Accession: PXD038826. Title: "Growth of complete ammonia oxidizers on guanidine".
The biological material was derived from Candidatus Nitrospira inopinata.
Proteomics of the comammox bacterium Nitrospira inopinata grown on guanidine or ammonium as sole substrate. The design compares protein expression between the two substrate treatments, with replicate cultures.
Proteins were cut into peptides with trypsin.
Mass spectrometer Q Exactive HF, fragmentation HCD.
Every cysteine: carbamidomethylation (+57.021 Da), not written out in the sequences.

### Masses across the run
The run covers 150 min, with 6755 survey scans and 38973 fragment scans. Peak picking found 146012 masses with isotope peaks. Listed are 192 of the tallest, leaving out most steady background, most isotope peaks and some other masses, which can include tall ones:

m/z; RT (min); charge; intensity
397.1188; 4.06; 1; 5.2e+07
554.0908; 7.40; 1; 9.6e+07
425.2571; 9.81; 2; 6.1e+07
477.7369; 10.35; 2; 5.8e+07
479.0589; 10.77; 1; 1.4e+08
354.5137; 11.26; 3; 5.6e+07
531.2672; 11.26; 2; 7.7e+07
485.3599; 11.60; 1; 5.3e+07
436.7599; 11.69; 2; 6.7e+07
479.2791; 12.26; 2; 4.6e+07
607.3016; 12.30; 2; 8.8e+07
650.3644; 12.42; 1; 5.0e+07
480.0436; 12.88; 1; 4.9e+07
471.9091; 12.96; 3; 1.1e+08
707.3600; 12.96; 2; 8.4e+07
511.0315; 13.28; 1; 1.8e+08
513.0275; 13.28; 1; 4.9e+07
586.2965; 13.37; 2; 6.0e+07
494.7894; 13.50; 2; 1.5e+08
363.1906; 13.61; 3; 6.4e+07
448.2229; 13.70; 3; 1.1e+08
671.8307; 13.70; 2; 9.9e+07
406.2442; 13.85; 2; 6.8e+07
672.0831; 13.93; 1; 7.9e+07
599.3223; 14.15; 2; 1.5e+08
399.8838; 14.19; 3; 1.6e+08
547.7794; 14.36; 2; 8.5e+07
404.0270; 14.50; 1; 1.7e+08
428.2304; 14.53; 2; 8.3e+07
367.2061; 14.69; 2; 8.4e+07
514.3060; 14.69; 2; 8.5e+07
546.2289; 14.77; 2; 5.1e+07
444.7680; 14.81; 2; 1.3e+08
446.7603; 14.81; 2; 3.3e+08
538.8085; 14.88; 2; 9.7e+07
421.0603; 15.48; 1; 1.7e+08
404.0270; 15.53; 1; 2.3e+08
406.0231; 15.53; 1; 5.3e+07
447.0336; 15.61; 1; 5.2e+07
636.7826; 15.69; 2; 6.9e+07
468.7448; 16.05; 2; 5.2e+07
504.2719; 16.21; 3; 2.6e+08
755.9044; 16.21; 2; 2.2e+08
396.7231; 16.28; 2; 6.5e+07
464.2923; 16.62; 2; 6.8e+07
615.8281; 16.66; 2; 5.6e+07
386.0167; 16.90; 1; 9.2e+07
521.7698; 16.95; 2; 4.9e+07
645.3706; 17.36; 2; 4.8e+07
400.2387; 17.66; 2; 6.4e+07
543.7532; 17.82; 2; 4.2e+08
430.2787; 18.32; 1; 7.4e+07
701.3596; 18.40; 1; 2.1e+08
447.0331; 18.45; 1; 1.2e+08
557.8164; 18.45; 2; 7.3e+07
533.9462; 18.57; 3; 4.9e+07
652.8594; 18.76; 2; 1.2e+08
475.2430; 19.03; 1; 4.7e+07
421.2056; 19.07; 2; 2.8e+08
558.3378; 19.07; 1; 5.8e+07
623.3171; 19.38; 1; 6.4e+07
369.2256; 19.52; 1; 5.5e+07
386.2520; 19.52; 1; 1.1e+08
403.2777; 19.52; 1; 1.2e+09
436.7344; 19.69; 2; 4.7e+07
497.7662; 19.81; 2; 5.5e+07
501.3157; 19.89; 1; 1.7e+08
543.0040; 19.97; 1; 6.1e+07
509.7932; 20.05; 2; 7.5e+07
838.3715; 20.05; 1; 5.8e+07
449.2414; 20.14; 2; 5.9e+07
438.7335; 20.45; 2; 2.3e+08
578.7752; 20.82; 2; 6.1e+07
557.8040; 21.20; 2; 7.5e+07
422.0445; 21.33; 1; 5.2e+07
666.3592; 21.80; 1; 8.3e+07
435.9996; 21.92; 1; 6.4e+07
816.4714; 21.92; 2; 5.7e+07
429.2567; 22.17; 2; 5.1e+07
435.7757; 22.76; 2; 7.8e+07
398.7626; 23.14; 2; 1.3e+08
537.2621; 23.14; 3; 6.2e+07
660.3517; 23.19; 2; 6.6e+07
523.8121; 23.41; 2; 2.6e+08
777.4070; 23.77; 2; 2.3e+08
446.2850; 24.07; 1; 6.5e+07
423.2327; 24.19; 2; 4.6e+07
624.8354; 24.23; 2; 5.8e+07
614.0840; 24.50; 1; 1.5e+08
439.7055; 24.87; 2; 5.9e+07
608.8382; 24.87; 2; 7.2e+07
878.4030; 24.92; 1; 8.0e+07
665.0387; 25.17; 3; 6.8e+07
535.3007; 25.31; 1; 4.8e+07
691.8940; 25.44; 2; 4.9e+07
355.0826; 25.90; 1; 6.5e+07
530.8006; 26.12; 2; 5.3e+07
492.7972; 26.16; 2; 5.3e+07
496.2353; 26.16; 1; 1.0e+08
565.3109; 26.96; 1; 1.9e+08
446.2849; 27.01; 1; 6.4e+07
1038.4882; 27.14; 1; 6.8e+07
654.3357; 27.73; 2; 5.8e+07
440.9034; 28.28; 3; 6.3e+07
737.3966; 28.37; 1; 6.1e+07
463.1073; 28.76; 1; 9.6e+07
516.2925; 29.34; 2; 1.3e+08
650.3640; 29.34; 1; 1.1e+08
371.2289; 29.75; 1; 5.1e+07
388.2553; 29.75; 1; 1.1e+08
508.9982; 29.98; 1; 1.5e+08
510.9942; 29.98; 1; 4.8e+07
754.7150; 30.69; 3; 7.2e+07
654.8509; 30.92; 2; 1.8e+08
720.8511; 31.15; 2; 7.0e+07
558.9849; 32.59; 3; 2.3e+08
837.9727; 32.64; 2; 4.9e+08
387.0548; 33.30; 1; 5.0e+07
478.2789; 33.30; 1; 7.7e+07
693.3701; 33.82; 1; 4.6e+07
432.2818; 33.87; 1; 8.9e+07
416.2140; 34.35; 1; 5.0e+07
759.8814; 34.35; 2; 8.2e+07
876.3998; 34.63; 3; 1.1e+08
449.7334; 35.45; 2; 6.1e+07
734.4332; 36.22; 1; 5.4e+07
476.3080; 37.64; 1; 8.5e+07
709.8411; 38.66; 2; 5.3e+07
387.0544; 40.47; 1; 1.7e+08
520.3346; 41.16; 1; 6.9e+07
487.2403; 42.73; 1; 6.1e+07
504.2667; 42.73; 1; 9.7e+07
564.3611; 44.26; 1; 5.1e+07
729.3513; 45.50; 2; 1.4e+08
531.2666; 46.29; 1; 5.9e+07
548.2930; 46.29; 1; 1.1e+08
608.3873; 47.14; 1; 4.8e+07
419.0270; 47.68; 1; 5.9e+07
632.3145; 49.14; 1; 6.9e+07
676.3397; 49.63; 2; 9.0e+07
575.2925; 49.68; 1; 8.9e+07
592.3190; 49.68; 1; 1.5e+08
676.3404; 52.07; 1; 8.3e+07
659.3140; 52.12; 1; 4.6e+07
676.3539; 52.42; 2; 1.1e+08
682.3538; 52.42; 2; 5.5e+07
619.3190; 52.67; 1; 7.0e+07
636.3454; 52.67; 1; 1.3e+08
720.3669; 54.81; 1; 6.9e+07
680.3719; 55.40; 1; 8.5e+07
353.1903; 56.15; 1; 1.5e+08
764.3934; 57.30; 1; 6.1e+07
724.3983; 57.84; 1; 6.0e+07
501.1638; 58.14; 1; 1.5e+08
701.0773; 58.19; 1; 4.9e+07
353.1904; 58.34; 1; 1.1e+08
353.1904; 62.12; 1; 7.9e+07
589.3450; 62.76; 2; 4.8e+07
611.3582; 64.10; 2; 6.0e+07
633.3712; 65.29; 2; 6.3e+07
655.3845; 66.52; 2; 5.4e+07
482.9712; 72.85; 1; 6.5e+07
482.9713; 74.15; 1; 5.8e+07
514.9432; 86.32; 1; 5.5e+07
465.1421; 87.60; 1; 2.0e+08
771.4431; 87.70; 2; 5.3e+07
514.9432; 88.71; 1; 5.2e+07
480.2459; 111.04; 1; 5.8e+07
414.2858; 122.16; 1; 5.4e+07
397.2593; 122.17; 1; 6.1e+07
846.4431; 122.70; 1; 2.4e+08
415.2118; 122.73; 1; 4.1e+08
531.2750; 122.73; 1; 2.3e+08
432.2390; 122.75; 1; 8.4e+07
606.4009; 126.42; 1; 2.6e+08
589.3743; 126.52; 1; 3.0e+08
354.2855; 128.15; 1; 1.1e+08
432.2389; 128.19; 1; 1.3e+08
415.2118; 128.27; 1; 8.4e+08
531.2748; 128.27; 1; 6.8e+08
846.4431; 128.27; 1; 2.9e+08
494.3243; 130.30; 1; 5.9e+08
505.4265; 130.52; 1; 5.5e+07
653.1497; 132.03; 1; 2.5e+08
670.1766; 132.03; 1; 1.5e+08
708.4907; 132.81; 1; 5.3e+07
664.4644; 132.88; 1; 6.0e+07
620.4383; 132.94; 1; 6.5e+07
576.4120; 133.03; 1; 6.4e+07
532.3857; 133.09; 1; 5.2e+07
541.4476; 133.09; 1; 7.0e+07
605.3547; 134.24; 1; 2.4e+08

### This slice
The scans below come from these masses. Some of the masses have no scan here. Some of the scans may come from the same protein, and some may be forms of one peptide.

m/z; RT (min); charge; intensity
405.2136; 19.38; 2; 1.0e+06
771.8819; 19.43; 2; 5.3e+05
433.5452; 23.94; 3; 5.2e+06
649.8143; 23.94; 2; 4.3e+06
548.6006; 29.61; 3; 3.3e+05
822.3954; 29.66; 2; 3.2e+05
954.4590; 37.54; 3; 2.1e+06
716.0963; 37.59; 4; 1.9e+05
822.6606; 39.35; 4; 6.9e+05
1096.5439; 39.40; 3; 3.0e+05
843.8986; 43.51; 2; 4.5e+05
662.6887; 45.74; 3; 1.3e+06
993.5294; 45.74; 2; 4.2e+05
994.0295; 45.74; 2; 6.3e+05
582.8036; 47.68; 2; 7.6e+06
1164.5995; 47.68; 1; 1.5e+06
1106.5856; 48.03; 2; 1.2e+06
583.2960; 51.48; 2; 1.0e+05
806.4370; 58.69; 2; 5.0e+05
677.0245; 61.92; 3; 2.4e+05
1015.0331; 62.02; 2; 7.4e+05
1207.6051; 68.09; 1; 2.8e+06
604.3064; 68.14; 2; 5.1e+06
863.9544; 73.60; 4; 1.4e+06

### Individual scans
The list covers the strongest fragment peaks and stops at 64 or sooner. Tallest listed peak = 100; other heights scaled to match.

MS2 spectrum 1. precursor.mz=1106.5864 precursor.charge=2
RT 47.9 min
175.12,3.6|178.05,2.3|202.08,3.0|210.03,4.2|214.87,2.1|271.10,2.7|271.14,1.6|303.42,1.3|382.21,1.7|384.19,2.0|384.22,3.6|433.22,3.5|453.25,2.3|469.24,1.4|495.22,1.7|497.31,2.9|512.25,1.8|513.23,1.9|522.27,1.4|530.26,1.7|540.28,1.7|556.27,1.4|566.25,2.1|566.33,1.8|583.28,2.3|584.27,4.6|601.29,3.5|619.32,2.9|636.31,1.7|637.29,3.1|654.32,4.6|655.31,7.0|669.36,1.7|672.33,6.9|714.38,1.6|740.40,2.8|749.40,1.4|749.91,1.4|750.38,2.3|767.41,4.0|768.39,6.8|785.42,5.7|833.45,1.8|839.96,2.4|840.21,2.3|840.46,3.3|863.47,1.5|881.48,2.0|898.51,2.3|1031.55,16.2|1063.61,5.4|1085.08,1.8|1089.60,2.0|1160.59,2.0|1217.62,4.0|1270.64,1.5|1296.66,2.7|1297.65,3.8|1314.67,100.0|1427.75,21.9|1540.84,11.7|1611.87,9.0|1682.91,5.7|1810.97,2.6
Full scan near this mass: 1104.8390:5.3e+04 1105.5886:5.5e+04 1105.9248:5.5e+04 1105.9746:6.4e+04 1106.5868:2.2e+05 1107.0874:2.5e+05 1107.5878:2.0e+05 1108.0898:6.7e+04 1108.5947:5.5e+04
Matched peaks:
ion	m/z
y(1)	175.12
b(2)	202.08
b(3)-H2O	271.10
int(GAAA)	271.14
b(4)-H2O	384.19
y(4)	433.22
b(6)-H2O	512.25
b(6)-NH3	513.23
b(6)	530.26
b(7)-H2O	583.28
b(7)-NH3	584.27
b(7)	601.29
y(6)	619.32
b(8)-H2O	654.32
b(8)-NH3	655.31
b(8)	672.33
y(14)(2+)	714.38
b(9)-H2O	767.41
b(9)-NH3	768.39
b(9)	785.42
y(8)	833.45
b(10)-NH3	881.48
b(10)	898.51
y(10)	1031.55
y(11)	1160.59
y(12)	1217.62
y(13)-H2O	1296.66
y(13)-NH3	1297.65
y(13)	1314.67
y(14)	1427.75
y(15)	1540.84
y(16)	1611.87
y(17)	1682.91
y(19)	1810.97
Sequence: NSSLGAAALLPGEPTTLSVSGNR (very strong)

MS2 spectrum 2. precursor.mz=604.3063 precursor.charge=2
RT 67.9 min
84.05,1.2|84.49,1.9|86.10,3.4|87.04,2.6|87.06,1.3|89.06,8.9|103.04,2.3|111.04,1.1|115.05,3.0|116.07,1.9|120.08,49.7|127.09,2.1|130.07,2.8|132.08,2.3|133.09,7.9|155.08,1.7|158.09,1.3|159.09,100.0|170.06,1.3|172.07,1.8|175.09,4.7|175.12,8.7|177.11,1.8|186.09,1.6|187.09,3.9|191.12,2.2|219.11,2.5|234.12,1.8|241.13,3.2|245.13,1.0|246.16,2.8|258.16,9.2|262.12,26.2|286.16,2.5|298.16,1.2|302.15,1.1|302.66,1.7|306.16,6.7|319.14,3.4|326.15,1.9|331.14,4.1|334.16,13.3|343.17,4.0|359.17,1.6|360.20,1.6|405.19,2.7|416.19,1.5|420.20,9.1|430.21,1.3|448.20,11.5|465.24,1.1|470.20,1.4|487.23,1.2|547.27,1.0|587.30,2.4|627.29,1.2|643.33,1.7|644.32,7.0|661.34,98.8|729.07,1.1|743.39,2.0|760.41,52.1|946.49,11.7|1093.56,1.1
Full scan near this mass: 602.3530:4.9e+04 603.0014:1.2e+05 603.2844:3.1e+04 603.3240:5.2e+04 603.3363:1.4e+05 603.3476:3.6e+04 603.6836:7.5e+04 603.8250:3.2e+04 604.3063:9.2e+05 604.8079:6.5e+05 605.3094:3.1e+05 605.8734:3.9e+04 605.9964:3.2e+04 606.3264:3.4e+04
Matched peaks:
ion	m/z
a(1)	87.06
b(1)	115.05
imm. F	120.08
int(GP-CO)	127.09
int(GP)	155.08
y(1)-NH3	158.09
imm. W	159.09
y(1)	175.12
int(NA)	186.09
a(2)	234.12
int(PF)	245.13
y(2)	246.16
int(WV-CO)	258.16
b(2)	262.12
int(WV)	286.16
int(GPF)	302.15
y(5)(2+)	302.66
int(FW-CO)	306.16
int(FW)	334.16
y(3)-NH3	343.17
int(PFN)	359.17
y(3)	360.20
int(GPFN)	416.19
a(3)	420.20
int(PFNA)	430.21
b(3)	448.20
y(8)-NH3(2+)	465.24
b(4)	547.27
y(5)-NH3	587.30
y(6)-NH3	644.32
y(6)	661.34
y(7)-NH3	743.39
y(7)	760.41
y(8)	946.49
y(9)	1093.56
Sequence: (carb)-AFWVGPFNAR (strong)

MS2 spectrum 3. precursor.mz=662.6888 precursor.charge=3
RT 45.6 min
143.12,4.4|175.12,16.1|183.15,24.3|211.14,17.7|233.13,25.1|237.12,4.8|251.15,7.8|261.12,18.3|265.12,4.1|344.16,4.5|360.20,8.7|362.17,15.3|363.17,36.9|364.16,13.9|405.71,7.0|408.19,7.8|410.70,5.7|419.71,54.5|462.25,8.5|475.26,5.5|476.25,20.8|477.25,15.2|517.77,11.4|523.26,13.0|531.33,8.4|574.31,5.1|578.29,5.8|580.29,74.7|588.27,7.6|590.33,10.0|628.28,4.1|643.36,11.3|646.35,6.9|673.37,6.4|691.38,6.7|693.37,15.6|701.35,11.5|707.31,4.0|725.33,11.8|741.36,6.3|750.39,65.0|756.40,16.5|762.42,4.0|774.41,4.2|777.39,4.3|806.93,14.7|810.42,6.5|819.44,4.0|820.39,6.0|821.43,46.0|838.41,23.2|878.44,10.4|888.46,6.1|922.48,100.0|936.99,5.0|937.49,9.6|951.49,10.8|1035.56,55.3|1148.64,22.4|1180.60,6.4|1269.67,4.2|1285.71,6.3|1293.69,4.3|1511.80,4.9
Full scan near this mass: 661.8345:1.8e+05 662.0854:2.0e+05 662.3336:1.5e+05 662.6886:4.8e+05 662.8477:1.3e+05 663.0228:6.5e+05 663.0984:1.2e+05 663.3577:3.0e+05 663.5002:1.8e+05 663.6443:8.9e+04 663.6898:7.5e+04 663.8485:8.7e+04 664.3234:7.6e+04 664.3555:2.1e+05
Matched peaks:
ion	m/z
y(1)	175.12
a(2)	183.15
b(2)	211.14
int(PY-CO)	233.13
int(YT-CO)	237.12
int(HL)	251.15
int(PY)	261.12
int(YT)	265.12
int(PYT-H2O)	344.16
y(3)	360.20
int(PYT)	362.17
int(PEH)	364.16
b(7)-H2O(2+)	410.70
b(7)(2+)	419.71
b(4)	475.26
b(8)(2+)	476.25
int(PEHL)	477.25
y(4)	523.26
b(10)-H2O(2+)	574.31
y(5)	580.29
int(PYTPE)	588.27
int(PEHLI)	590.33
y(12)(2+)	643.36
int(PEHLIT)	691.38
y(6)	693.37
b(6)	701.35
int(PYTPEH)	725.33
y(7)	750.39
y(14)(2+)	756.40
y(15)(2+)	806.93
a(7)	810.42
b(7)-H2O	820.39
y(8)	821.43
b(7)	838.41
y(16)(2+)	888.46
y(9)	922.48
y(17)(2+)	936.99
y(17)(2+) 13C	937.49
b(8)	951.49
y(10)	1035.56
y(11)	1148.64
y(12)	1285.71
b(12)	1293.69
y(14)	1511.80
Sequence: LPYTPEHLITAGIGYANR (very strong)

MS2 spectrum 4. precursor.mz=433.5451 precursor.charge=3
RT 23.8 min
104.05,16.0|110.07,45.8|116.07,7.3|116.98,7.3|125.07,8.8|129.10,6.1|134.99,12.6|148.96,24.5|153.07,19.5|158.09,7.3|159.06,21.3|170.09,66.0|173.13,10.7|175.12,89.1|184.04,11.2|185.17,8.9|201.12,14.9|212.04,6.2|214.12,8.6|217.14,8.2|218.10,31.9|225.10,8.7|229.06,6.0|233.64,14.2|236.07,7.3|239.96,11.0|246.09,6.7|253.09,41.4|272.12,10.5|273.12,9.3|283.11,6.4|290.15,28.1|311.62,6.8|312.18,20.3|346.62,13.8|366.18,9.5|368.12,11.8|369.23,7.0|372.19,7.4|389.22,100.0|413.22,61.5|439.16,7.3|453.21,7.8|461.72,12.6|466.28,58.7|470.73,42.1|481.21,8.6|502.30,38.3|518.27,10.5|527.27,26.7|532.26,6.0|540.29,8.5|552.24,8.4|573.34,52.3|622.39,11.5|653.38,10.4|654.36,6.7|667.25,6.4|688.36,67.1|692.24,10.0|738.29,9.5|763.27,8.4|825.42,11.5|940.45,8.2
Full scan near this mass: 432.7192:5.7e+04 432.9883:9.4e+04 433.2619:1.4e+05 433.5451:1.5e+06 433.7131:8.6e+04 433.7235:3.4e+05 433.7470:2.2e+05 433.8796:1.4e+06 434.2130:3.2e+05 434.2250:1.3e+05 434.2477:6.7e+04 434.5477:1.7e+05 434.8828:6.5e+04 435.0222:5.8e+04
Matched peaks:
ion	m/z
imm. M	104.05
imm. H	110.07
y(1)-NH3	158.09
y(1)	175.12
a(2)	218.10
int(DH-CO)	225.10
b(2)-NH3	229.06
b(2)	246.09
int(DH)	253.09
y(2)-NH3	273.12
y(2)	290.15
int(LDH)	366.18
int(DHD)	368.12
y(3)-NH3	372.19
y(3)	389.22
y(7)(2+)	413.22
int(DHDA)	439.16
y(8)-H2O(2+)	461.72
y(8)(2+)	470.73
int(LDHD)	481.21
y(4)	502.30
y(9)-H2O(2+)	518.27
y(9)(2+)	527.27
y(5)	573.34
y(6)	688.36
y(7)	825.42
y(8)	940.45
Sequence: NMLDHDAIVDR (very strong)

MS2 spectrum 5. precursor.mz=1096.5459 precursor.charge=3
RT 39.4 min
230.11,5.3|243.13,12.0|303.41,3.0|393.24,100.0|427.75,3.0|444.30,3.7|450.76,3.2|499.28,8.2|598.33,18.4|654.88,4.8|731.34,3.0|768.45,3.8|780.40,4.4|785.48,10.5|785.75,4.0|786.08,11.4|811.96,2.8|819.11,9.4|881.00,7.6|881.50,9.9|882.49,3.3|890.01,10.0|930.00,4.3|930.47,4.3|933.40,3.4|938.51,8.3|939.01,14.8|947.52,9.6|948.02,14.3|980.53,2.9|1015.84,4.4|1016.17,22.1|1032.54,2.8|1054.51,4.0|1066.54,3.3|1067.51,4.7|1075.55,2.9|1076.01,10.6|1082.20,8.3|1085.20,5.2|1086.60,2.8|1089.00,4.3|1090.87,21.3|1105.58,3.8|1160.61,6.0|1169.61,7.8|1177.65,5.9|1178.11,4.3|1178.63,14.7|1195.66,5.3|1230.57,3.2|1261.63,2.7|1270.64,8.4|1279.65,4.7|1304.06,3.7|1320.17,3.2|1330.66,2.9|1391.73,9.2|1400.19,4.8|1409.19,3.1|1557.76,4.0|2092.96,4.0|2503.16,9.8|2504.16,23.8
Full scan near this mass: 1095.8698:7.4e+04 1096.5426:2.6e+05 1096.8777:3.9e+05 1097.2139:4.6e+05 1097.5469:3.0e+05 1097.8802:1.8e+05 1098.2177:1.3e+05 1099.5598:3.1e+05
Matched peaks:
ion	m/z
int(TQ)	230.11
b(2)	243.13
y(7)(2+)	393.24
y(4)	444.30
y(8)(2+)	450.76
y(9)(2+)	499.28
y(11)(2+)	598.33
y(12)(2+)	654.88
b(6)	731.34
y(7)-NH3	768.45
y(7)	785.48
y(15)(2+)	811.96
y(16)-H2O(2+)	881.00
y(16)-H2O(2+) 13C	881.50
y(16)(2+)	890.01
b(8)	933.40
y(17)-H2O(2+)	938.51
y(17)-NH3(2+)	939.01
y(17)(2+)	947.52
y(17)(2+) 13C	948.02
y(9)-NH3	980.53
y(27)(3+)	1015.84
precursor-NH3(3+)	1090.87
y(21)-NH3(2+)	1169.61
y(11)-H2O	1177.65
y(21)(2+)	1178.11
y(11)-NH3	1178.63
y(11)	1195.66
y(23)-NH3(2+)	1270.64
y(24)-NH3(2+)	1320.17
y(25)-NH3(2+)	1400.19
b(18)	2092.96
b(22)	2503.16
b(22) 13C	2504.16
Sequence: LETQCVSDQFADDRNTVIPTPN(deam)GQRGIVR (strong)

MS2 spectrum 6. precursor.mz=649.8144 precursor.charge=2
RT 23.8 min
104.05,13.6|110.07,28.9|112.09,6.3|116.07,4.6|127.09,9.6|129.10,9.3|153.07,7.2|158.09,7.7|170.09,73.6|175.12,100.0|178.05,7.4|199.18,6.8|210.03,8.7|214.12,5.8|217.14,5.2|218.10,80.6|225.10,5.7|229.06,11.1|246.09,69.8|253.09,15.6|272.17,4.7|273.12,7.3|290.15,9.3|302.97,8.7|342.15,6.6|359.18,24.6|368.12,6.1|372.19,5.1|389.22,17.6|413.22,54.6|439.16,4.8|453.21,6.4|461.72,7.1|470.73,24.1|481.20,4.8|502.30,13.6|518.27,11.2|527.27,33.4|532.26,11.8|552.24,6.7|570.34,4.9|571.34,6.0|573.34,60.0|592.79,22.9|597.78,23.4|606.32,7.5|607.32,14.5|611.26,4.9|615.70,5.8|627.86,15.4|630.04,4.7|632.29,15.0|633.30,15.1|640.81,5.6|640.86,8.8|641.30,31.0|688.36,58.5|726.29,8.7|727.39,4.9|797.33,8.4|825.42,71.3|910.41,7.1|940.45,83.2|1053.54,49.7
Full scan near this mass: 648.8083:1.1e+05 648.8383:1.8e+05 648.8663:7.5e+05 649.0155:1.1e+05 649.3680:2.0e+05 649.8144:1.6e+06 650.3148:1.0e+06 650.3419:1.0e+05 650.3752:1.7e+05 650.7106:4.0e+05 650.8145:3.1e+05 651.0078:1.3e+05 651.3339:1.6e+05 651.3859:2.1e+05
The same neutral mass as scan 4, at another charge and at about the same time. Shared peaks include that scan's y(4), y(5), y(6), y(7), y(7)(2+), y(8), y(8)(2+) and y(9)(2+).
Matched peaks:
ion	m/z
imm. M	104.05
imm. H	110.07
imm. R-NH3	112.09
y(1)-NH3	158.09
y(1)	175.12
a(2)	218.10
int(DH-CO)	225.10
b(2)-NH3	229.06
b(2)	246.09
int(DH)	253.09
y(2)-NH3	273.12
y(2)	290.15
b(3)-NH3	342.15
b(3)	359.18
int(DHD)	368.12
y(3)-NH3	372.19
y(3)	389.22
y(7)(2+)	413.22
int(DHDA)	439.16
y(8)-H2O(2+)	461.72
y(8)(2+)	470.73
int(LDHD)	481.20
y(4)	502.30
y(9)-H2O(2+)	518.27
y(9)(2+)	527.27
y(5)	573.34
y(10)(2+)	592.79
b(5)	611.26
precursor-H2O(2+)	640.81
precursor-NH3(2+)	641.30
y(6)	688.36
b(6)	726.29
b(7)	797.33
y(7)	825.42
b(8)	910.41
y(8)	940.45
y(9)	1053.54
Sequence: NMLDHDAIVDR (very strong)

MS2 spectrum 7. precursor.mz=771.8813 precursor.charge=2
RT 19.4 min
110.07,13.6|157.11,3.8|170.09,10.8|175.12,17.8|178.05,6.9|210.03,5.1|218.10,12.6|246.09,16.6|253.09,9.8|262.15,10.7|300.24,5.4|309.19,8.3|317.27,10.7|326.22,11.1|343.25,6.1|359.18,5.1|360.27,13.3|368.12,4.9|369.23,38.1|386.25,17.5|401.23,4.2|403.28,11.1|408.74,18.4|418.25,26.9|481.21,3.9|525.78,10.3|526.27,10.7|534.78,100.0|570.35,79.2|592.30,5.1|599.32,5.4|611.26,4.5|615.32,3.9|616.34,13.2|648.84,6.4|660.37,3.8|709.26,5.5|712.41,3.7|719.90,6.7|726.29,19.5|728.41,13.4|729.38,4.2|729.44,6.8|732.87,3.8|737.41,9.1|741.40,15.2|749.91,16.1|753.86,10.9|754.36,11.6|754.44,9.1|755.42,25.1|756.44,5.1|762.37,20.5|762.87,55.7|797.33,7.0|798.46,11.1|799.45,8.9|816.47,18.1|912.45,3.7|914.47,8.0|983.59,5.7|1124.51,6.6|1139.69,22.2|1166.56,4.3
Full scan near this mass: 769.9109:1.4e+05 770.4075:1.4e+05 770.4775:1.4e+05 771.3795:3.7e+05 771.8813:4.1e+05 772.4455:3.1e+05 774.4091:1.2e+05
Matched peaks:
ion	m/z
imm. H	110.07
y(1)-H2O	157.11
y(1)	175.12
a(2)	218.10
b(2)	246.09
int(DH)	253.09
y(2)	262.15
b(3)	359.18
int(DHD)	368.12
y(3)-NH3	401.23
y(7)(2+)	408.74
y(3)	418.25
int(LDHD)	481.21
y(9)-H2O(2+)	525.78
y(9)-NH3(2+)	526.27
y(9)(2+)	534.78
y(10)(2+)	592.30
b(5)	611.26
y(5)-NH3	615.32
y(11)(2+)	648.84
b(6)-NH3	709.26
b(6)	726.29
y(6)-NH3	728.41
precursor-H2O(2+)	762.37
precursor-NH3(2+)	762.87
b(7)	797.33
y(7)-H2O	798.46
y(7)-NH3	799.45
y(7)	816.47
y(8)-NH3	914.47
b(10)	1124.51
y(10)-NH3	1166.56
Sequence: NMLDHDAIVDRSR isolated at M+1 (very strong)

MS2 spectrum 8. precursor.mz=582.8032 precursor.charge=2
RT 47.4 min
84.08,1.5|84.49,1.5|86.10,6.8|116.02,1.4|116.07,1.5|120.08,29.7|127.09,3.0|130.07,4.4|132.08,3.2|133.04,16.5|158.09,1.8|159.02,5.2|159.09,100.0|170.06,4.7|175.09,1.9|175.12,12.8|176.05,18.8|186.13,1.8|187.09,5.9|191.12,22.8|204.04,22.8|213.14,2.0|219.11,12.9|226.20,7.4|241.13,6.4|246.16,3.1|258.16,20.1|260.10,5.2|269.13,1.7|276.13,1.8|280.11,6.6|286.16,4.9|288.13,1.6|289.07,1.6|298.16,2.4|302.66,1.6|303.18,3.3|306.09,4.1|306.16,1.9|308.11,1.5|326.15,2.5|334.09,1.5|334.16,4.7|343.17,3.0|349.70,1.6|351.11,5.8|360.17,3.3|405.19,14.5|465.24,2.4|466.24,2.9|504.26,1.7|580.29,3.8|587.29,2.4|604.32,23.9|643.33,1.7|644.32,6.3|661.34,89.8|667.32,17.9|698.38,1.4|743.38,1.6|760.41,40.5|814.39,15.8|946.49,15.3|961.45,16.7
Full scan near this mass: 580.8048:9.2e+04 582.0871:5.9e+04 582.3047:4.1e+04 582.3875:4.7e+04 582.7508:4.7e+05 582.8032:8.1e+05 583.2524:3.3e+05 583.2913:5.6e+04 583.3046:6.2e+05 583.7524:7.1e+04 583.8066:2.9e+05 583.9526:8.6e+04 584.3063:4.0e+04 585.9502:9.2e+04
Compared with scan 2, this peptide measures about 43.01 Da lighter. The peaks in common include scan 2's y(1), y(2), y(5)(2+), y(6), y(7) and y(8). Moved by the same mass: scan 2's b(2) to 219.11, b(3) to 405.19, b(4) to 504.26.
Matched peaks:
ion	m/z
imm. F	120.08
y(1)-NH3	158.09
imm. W	159.09
y(1)	175.12
a(2)	191.12
b(2)	219.11
y(2)	246.16
int(WV-CO)	258.16
int(WV)	286.16
y(5)(2+)	302.66
int(FW-CO)	306.16
int(FW)	334.16
y(3)-NH3	343.17
b(3)	405.19
y(8)-NH3(2+)	465.24
b(4)	504.26
y(5)-NH3	587.29
y(5)	604.32
y(6)-NH3	644.32
y(6)	661.34
y(7)-NH3	743.38
y(7)	760.41
y(8)	946.49
Sequence: AFWVGPFNAR (very strong)

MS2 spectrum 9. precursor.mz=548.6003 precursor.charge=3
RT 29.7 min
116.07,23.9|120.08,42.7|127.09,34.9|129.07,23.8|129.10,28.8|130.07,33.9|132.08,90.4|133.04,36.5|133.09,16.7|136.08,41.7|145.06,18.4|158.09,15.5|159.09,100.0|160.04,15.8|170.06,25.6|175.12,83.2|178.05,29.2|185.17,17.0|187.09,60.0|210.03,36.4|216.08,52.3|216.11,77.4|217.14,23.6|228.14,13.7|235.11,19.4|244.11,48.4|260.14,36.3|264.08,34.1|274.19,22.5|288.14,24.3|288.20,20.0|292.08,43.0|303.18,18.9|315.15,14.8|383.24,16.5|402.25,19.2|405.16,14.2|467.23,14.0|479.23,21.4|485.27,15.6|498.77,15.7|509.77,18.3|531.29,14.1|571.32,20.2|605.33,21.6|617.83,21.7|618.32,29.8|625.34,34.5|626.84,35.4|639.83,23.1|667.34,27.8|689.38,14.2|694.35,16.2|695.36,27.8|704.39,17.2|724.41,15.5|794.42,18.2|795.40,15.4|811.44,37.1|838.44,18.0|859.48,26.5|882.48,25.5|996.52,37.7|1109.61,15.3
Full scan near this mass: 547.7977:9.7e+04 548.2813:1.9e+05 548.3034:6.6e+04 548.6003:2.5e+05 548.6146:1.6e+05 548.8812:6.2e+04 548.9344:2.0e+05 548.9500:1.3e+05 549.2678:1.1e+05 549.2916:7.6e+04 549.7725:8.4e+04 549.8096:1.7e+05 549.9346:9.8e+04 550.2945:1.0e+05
Matched peaks:
ion	m/z
y(1)-H2O	129.10
imm. C(cam)	133.04
imm. W	159.09
a(2)	216.11
b(2)	244.11
y(3)	383.24
int(CML)	405.16
int(VNQH)	479.23
y(5)	625.34
y(6)	724.41
y(7)-NH3	794.42
y(7)	811.44
y(8)	882.48
y(9)	996.52
y(10)	1109.61
Sequence: GWCMLNASVNQHVK (very strong)

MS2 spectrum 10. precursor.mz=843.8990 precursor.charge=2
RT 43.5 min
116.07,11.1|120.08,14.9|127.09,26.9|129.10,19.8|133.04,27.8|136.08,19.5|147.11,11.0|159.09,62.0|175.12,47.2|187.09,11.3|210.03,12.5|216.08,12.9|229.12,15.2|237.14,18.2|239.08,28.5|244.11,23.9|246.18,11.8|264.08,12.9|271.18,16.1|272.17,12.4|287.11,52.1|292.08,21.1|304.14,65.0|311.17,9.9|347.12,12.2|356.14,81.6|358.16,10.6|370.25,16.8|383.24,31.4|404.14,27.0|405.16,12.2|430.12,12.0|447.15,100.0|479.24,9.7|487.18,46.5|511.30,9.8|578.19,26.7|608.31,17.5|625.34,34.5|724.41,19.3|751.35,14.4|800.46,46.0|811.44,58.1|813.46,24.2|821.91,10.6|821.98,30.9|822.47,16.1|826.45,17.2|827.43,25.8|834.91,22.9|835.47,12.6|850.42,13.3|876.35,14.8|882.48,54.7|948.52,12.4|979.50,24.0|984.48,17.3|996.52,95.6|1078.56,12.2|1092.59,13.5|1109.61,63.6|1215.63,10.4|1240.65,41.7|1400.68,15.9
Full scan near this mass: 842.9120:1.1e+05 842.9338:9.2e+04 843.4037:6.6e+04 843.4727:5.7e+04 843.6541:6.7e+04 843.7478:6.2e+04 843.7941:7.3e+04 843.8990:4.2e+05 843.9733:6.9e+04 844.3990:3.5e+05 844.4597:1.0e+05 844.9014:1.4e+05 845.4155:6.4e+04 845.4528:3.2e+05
Compared with scan 9, this peptide measures about 43.00 Da heavier. The peaks in common include scan 9's y(3), y(5), y(6), y(7), y(8), y(9) and y(10). Shifted by that mass: that scan's b(2) to 287.11.
Matched peaks:
ion	m/z
y(1)-H2O	129.10
imm. C(cam)	133.04
y(1)	147.11
imm. W	159.09
int(HV)	237.14
y(2)	246.18
int(CM-CO)	264.08
b(2)	287.11
int(CM)	292.08
int(WC)	347.12
y(3)	383.24
int(CML)	405.16
b(3)	447.15
int(VNQH)	479.24
y(4)	511.30
b(4)	578.19
y(5)-NH3	608.31
y(5)	625.34
y(6)	724.41
y(7)	811.44
b(7)	876.35
y(8)	882.48
y(9)-NH3	979.50
y(9)	996.52
y(10)-NH3	1092.59
y(10)	1109.61
y(11)	1240.65
y(12)	1400.68
Sequence: (carb)-GWCMLNASVNQHVK (moderate)

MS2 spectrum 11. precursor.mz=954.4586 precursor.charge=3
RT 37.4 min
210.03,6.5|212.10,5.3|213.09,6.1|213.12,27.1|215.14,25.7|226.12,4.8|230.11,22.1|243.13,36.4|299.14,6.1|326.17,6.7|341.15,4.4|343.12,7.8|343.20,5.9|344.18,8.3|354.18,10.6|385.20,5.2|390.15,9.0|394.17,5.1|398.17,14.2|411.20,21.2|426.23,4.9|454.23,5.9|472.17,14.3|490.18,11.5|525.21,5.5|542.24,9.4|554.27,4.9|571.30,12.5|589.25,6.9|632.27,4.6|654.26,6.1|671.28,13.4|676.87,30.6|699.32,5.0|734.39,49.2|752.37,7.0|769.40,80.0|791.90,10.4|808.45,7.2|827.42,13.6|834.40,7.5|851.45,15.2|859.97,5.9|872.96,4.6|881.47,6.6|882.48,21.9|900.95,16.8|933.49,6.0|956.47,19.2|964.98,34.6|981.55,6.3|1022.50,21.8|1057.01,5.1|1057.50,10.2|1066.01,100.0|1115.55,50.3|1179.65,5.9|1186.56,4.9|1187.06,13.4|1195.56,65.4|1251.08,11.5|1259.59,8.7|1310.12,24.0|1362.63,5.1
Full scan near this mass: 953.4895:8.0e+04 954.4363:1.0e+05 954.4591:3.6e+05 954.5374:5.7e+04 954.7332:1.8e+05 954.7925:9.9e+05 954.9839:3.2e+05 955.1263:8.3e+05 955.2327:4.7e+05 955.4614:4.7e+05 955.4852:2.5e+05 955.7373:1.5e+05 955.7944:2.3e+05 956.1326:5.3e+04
Compared with scan 5, this peptide measures about 426.26 Da lighter. The peaks in common include scan 5's b(2). Moved by the same mass, divided by the ion's charge: scan 5's y(11) to 769.40 (y(7) here), y(11)(2+) to 385.20 (y(7)(2+) here), y(16)(2+) to 676.87 (y(12)(2+) here), y(17)(2+) to 734.39 (y(13)(2+) here), y(21)(2+) to 964.98 (y(17)(2+) here).
Matched peaks:
ion	m/z
int(PN)	212.10
a(2)	215.14
int(TQ)	230.11
b(2)	243.13
b(3)-H2O	326.17
b(3)	344.18
y(7)(2+)	385.20
int(TQC)	390.15
b(4)-H2O	454.23
y(5)-NH3	554.27
y(5)	571.30
b(5)	632.27
y(12)(2+)	676.87
y(13)(2+)	734.39
y(7)-NH3	752.37
y(7)	769.40
y(14)(2+)	791.90
y(15)(2+)	827.42
y(8)	882.48
y(16)(2+)	900.95
y(17)-NH3(2+)	956.47
y(17)(2+)	964.98
y(9)	981.55
y(18)(2+)	1022.50
y(19)-H2O(2+)	1057.01
y(19)-NH3(2+)	1057.50
y(19)(2+)	1066.01
y(20)(2+)	1115.55
y(21)-H2O(2+)	1186.56
y(21)-NH3(2+)	1187.06
y(21)(2+)	1195.56
y(22)-NH3(2+)	1251.08
y(22)(2+)	1259.59
y(23)(2+)	1310.12
Sequence: LETQCVSDQFADDRNTVIPTPNGQR (very strong)

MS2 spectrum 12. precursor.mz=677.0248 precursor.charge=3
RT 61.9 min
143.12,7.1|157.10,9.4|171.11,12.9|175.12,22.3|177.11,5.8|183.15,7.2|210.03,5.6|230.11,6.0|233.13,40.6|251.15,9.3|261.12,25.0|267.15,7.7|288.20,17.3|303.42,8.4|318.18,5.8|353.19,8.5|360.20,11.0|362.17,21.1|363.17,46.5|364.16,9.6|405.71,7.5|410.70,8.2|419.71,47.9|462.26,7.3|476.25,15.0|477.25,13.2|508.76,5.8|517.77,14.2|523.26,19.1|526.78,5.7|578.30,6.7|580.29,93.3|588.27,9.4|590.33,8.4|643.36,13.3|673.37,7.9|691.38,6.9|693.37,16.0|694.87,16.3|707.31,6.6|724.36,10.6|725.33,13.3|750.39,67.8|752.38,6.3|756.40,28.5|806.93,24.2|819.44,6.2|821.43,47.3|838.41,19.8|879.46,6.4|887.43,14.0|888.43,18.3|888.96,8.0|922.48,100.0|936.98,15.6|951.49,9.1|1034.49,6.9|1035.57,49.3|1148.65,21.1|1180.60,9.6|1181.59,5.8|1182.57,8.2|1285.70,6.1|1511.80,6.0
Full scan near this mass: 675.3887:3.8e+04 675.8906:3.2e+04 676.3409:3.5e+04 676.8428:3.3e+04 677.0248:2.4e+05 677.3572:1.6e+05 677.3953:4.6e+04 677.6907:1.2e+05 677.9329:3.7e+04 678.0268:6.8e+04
Against scan 3, this peptide measures about 43.01 Da heavier. The peaks in common include that scan's y(10), y(11), y(12), y(12)(2+), y(14), y(14)(2+), y(15)(2+) and y(17)(2+).
Matched peaks:
ion	m/z
int(GI-CO)	143.12
b(1)	157.10
int(GI)	171.11
y(1)	175.12
int(TAG)	230.11
int(PY-CO)	233.13
int(HL)	251.15
int(PY)	261.12
y(3)	360.20
int(PYT)	362.17
int(PEH)	364.16
int(PEHL)	477.25
y(4)	523.26
y(5)	580.29
int(PYTPE)	588.27
int(PEHLI)	590.33
y(12)(2+)	643.36
int(PEHLIT)	691.38
y(6)	693.37
int(PYTPEH)	725.33
y(7)	750.39
y(14)(2+)	756.40
y(15)(2+)	806.93
y(8)	821.43
y(16)-H2O(2+)	879.46
y(9)	922.48
y(17)(2+)	936.98
y(10)	1035.57
y(11)	1148.65
y(12)	1285.70
y(14)	1511.80
Sequence: (carb)-LPYTPEHLITAGIGYANR (strong)

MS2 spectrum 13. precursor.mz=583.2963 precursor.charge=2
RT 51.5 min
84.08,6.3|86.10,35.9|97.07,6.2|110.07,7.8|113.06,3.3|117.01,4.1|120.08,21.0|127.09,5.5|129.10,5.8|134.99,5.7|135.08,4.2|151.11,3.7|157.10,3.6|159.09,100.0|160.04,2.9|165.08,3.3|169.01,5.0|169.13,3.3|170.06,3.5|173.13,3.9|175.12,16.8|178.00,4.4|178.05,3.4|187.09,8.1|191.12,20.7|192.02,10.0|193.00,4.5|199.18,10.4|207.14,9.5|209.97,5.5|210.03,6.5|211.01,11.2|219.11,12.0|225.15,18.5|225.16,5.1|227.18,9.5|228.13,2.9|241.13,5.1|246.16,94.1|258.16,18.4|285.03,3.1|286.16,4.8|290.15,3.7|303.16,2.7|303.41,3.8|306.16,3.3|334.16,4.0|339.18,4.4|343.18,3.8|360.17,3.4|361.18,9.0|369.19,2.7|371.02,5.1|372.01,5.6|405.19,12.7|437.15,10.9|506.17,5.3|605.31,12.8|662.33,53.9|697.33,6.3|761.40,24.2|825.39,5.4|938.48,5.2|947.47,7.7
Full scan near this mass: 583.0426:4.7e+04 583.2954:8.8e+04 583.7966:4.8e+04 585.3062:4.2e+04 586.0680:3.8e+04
Relative to scan 8, the neutral mass is about 0.99 Da heavier. Recurring here: scan 8's b(2), b(3), y(1) and y(2). Shifted by that mass, divided by the ion's charge: that scan's y(5) to 605.31, y(5)(2+) to 303.16, y(6) to 662.33, y(7) to 761.40, y(8) to 947.47.
Matched peaks:
ion	m/z
imm. F	120.08
int(VG-CO)	129.10
int(VG)	157.10
imm. W	159.09
y(1)	175.12
a(2)	191.12
b(2)	219.11
y(2)	246.16
int(WV-CO)	258.16
int(WV)	286.16
y(5)(2+)	303.16
int(FW-CO)	306.16
int(FW)	334.16
y(3)-H2O	343.18
y(3)	361.18
b(3)	405.19
y(5)	605.31
y(6)	662.33
y(7)	761.40
y(8)	947.47
Sequence: AFWVGPFN(deam)AR (very strong)

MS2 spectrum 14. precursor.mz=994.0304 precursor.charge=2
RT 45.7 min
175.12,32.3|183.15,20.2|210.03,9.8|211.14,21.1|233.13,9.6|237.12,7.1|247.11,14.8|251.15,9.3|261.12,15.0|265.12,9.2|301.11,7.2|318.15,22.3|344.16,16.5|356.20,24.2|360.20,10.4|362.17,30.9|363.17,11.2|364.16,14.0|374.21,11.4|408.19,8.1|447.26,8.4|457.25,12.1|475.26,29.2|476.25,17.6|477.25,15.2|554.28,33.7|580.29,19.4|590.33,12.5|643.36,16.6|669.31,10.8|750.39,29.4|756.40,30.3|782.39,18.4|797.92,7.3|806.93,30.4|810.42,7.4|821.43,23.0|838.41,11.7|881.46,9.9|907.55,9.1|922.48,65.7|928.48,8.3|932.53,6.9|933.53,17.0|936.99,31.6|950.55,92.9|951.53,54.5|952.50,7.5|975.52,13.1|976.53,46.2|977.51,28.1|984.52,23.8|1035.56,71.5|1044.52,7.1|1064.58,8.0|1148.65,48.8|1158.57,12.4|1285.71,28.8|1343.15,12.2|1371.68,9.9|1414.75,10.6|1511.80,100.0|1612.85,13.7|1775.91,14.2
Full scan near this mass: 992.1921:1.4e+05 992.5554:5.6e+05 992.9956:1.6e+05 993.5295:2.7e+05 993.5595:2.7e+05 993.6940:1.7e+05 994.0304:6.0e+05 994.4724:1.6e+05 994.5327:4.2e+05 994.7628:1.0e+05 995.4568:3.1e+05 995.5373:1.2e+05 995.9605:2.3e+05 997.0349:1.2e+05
Matched peaks:
ion	m/z
y(1)	175.12
a(2)	183.15
b(2)	211.14
int(PY-CO)	233.13
int(YT-CO)	237.12
int(YT-H2O)	247.11
int(HL)	251.15
int(PY)	261.12
int(YT)	265.12
int(PYT-H2O)	344.16
b(3)-H2O	356.20
y(3)	360.20
int(PYT)	362.17
int(PEH)	364.16
b(3)	374.21
a(4)	447.26
b(4)-H2O	457.25
b(4)	475.26
int(PEHL)	477.25
y(5)	580.29
int(PEHLI)	590.33
y(12)(2+)	643.36
y(7)	750.39
y(14)(2+)	756.40
y(15)-H2O(2+)	797.92
y(15)(2+)	806.93
a(7)	810.42
y(8)	821.43
b(7)	838.41
y(9)	922.48
y(17)(2+)	936.99
precursor-H2O(2+)	984.52
y(10)	1035.56
b(9)	1064.58
y(11)	1148.65
y(12)	1285.71
y(13)	1414.75
y(14)	1511.80
y(15)	1612.85
y(16)	1775.91
Sequence: LPYTPEHLITAGIGYANR isolated at M+1 (very strong)

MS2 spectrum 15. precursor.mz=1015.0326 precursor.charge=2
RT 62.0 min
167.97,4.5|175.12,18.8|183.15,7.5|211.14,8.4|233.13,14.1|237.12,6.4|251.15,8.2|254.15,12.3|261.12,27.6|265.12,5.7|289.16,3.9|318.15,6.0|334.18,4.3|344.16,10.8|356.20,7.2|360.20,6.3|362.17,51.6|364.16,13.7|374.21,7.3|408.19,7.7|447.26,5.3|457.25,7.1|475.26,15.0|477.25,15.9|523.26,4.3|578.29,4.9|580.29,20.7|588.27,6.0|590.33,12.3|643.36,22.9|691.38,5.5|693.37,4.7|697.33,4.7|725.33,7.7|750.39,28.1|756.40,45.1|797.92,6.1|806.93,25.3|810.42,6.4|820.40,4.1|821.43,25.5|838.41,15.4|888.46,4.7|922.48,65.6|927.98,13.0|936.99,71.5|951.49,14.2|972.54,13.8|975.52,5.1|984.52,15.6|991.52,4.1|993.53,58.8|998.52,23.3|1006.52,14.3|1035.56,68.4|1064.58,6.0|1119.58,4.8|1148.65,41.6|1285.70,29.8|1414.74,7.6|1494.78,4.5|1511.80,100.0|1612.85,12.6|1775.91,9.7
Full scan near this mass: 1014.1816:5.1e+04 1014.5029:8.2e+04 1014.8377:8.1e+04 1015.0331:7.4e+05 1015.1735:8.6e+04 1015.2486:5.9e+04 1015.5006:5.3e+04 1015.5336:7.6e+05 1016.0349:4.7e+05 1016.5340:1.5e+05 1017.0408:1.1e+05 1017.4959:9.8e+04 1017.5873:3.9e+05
Same neutral mass as scan 12, in a different charge state and at about the same time. Shared peaks include that scan's y(10), y(11), y(12), y(12)(2+), y(14), y(14)(2+), y(15)(2+) and y(17)(2+).
Matched peaks:
ion	m/z
y(1)	175.12
int(PY-CO)	233.13
int(YT-CO)	237.12
int(HL)	251.15
b(2)	254.15
int(PY)	261.12
int(YT)	265.12
y(2)	289.16
int(IGY)	334.18
int(PYT-H2O)	344.16
y(3)	360.20
int(PYT)	362.17
int(PEH)	364.16
int(PEHL)	477.25
y(4)	523.26
y(5)	580.29
int(PYTPE)	588.27
int(PEHLI)	590.33
y(12)(2+)	643.36
int(PEHLIT)	691.38
y(6)	693.37
int(PYTPEH)	725.33
y(7)	750.39
y(14)(2+)	756.40
y(15)-H2O(2+)	797.92
y(15)(2+)	806.93
y(8)	821.43
y(16)(2+)	888.46
y(9)	922.48
b(17)(2+)	927.98
y(17)(2+)	936.99
precursor-NH3(2+)	1006.52
y(10)	1035.56
y(11)	1148.65
y(12)	1285.70
y(13)	1414.74
y(14)-NH3	1494.78
y(14)	1511.80
y(15)	1612.85
y(16)	1775.91
Sequence: (carb)-LPYTPEHLITAGIGYANR (strong)

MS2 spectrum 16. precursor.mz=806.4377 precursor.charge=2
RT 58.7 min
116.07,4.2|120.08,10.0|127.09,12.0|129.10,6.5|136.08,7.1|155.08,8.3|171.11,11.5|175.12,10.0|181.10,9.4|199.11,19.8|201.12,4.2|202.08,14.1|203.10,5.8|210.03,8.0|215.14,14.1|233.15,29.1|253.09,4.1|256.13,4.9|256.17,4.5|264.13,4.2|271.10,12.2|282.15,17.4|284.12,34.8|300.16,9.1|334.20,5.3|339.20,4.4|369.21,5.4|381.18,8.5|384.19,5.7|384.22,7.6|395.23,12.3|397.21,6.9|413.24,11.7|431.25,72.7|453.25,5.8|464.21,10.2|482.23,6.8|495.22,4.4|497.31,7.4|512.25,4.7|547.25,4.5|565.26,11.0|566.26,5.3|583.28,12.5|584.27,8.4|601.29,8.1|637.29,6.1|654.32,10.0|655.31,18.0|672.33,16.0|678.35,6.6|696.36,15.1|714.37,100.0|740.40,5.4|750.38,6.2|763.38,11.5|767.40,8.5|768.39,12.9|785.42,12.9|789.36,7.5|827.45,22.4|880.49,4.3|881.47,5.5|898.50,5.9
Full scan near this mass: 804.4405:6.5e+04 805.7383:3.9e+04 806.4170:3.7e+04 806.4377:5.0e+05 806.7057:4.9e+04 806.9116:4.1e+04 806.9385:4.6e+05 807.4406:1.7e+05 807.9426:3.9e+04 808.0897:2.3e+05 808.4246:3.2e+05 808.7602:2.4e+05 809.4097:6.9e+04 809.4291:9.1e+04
Against scan 1, this peptide measures about 600.30 Da lighter. The peaks in common include scan 1's b(2), b(7), b(8), b(9) and b(10). Shifted by that mass: scan 1's y(8) to 233.15 (y(2) here), y(10) to 431.25 (y(4) here), y(13) to 714.37 (y(7) here), y(14) to 827.45 (y(8) here).
Matched peaks:
ion	m/z
int(PG-CO)	127.09
int(PG)	155.08
int(LG)	171.11
int(PT-H2O)	181.10
int(PT)	199.11
int(SL)	201.12
b(2)	202.08
int(TT)	203.10
y(2)-H2O	215.14
y(2)	233.15
int(AAL)	256.17
b(3)-H2O	271.10
int(PTT-H2O)	282.15
int(PGE)	284.12
int(PTT)	300.16
y(3)	334.20
int(PGEP)	381.18
b(4)-H2O	384.19
int(LPGE)	397.21
y(4)-H2O	413.24
y(4)	431.25
int(PGEPT)	482.23
b(6)-H2O	512.25
int(PGEPTT)	583.28
b(7)-NH3	584.27
b(7)	601.29
b(8)-H2O	654.32
b(8)-NH3	655.31
b(8)	672.33
y(7)-H2O	696.36
y(7)	714.37
b(9)-H2O	767.40
b(9)-NH3	768.39
b(9)	785.42
y(8)	827.45
b(10)-H2O	880.49
b(10)-NH3	881.47
b(10)	898.50
Sequence: NSSLGAAALLPGEPTTL (very strong)

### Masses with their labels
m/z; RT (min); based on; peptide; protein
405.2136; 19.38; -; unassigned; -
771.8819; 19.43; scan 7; NMLDHDAIVDRSR isolated at M+1; Putative Iron(III) dicitrate transport protein FecA (A0A0S4KUJ1)
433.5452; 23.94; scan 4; NMLDHDAIVDR; Putative Iron(III) dicitrate transport protein FecA (A0A0S4KUJ1)
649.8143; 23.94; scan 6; NMLDHDAIVDR; Putative Iron(III) dicitrate transport protein FecA (A0A0S4KUJ1)
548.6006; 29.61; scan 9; GWCMLNASVNQHVK; Putative Iron(III) dicitrate transport protein FecA (A0A0S4KUJ1)
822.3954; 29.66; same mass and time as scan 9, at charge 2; GWCMLNASVNQHVK; Putative Iron(III) dicitrate transport protein FecA (A0A0S4KUJ1)
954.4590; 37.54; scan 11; LETQCVSDQFADDRNTVIPTPNGQR; Putative Iron(III) dicitrate transport protein FecA (A0A0S4KUJ1)
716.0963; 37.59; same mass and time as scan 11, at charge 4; LETQCVSDQFADDRNTVIPTPNGQR; Putative Iron(III) dicitrate transport protein FecA (A0A0S4KUJ1)
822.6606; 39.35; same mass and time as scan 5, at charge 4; LETQCVSDQFADDRNTVIPTPN(deam)GQRGIVR; Putative Iron(III) dicitrate transport protein FecA (A0A0S4KUJ1)
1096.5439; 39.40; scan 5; LETQCVSDQFADDRNTVIPTPN(deam)GQRGIVR; Putative Iron(III) dicitrate transport protein FecA (A0A0S4KUJ1)
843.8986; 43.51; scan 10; (carb)-GWCMLNASVNQHVK (uncertain); Putative Iron(III) dicitrate transport protein FecA (A0A0S4KUJ1), if the peptide is right
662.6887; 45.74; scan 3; LPYTPEHLITAGIGYANR; Putative Iron(III) dicitrate transport protein FecA (A0A0S4KUJ1)
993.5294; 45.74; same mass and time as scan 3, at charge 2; LPYTPEHLITAGIGYANR; Putative Iron(III) dicitrate transport protein FecA (A0A0S4KUJ1)
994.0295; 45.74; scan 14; LPYTPEHLITAGIGYANR isolated at M+1; Putative Iron(III) dicitrate transport protein FecA (A0A0S4KUJ1)
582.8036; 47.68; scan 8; AFWVGPFNAR; Putative Iron(III) dicitrate transport protein FecA (A0A0S4KUJ1)
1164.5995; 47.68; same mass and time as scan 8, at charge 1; AFWVGPFNAR; Putative Iron(III) dicitrate transport protein FecA (A0A0S4KUJ1)
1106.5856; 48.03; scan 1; NSSLGAAALLPGEPTTLSVSGNR; Putative Iron(III) dicitrate transport protein FecA (A0A0S4KUJ1)
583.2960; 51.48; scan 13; AFWVGPFN(deam)AR; Putative Iron(III) dicitrate transport protein FecA (A0A0S4KUJ1)
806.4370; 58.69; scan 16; NSSLGAAALLPGEPTTL; Putative Iron(III) dicitrate transport protein FecA (A0A0S4KUJ1)
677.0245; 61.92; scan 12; (carb)-LPYTPEHLITAGIGYANR; Putative Iron(III) dicitrate transport protein FecA (A0A0S4KUJ1)
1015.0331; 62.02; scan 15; (carb)-LPYTPEHLITAGIGYANR; Putative Iron(III) dicitrate transport protein FecA (A0A0S4KUJ1)
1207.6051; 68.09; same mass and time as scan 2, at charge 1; (carb)-AFWVGPFNAR; Putative Iron(III) dicitrate transport protein FecA (A0A0S4KUJ1)
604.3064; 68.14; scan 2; (carb)-AFWVGPFNAR; Putative Iron(III) dicitrate transport protein FecA (A0A0S4KUJ1)
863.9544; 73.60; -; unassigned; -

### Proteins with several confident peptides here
- Scans 1, 2, 3, 4, 5, 6, 7, 8, 9, 11, 12, 13, 14, 15 and 16: 9 peptides of Putative Iron(III) dicitrate transport protein FecA (NITINOP_1884, A0A0S4KUJ1, Candidatus Nitrospira). These scans cover residues 655-748 and 760-772 of its 790 residues. Scan 10 may belong here too.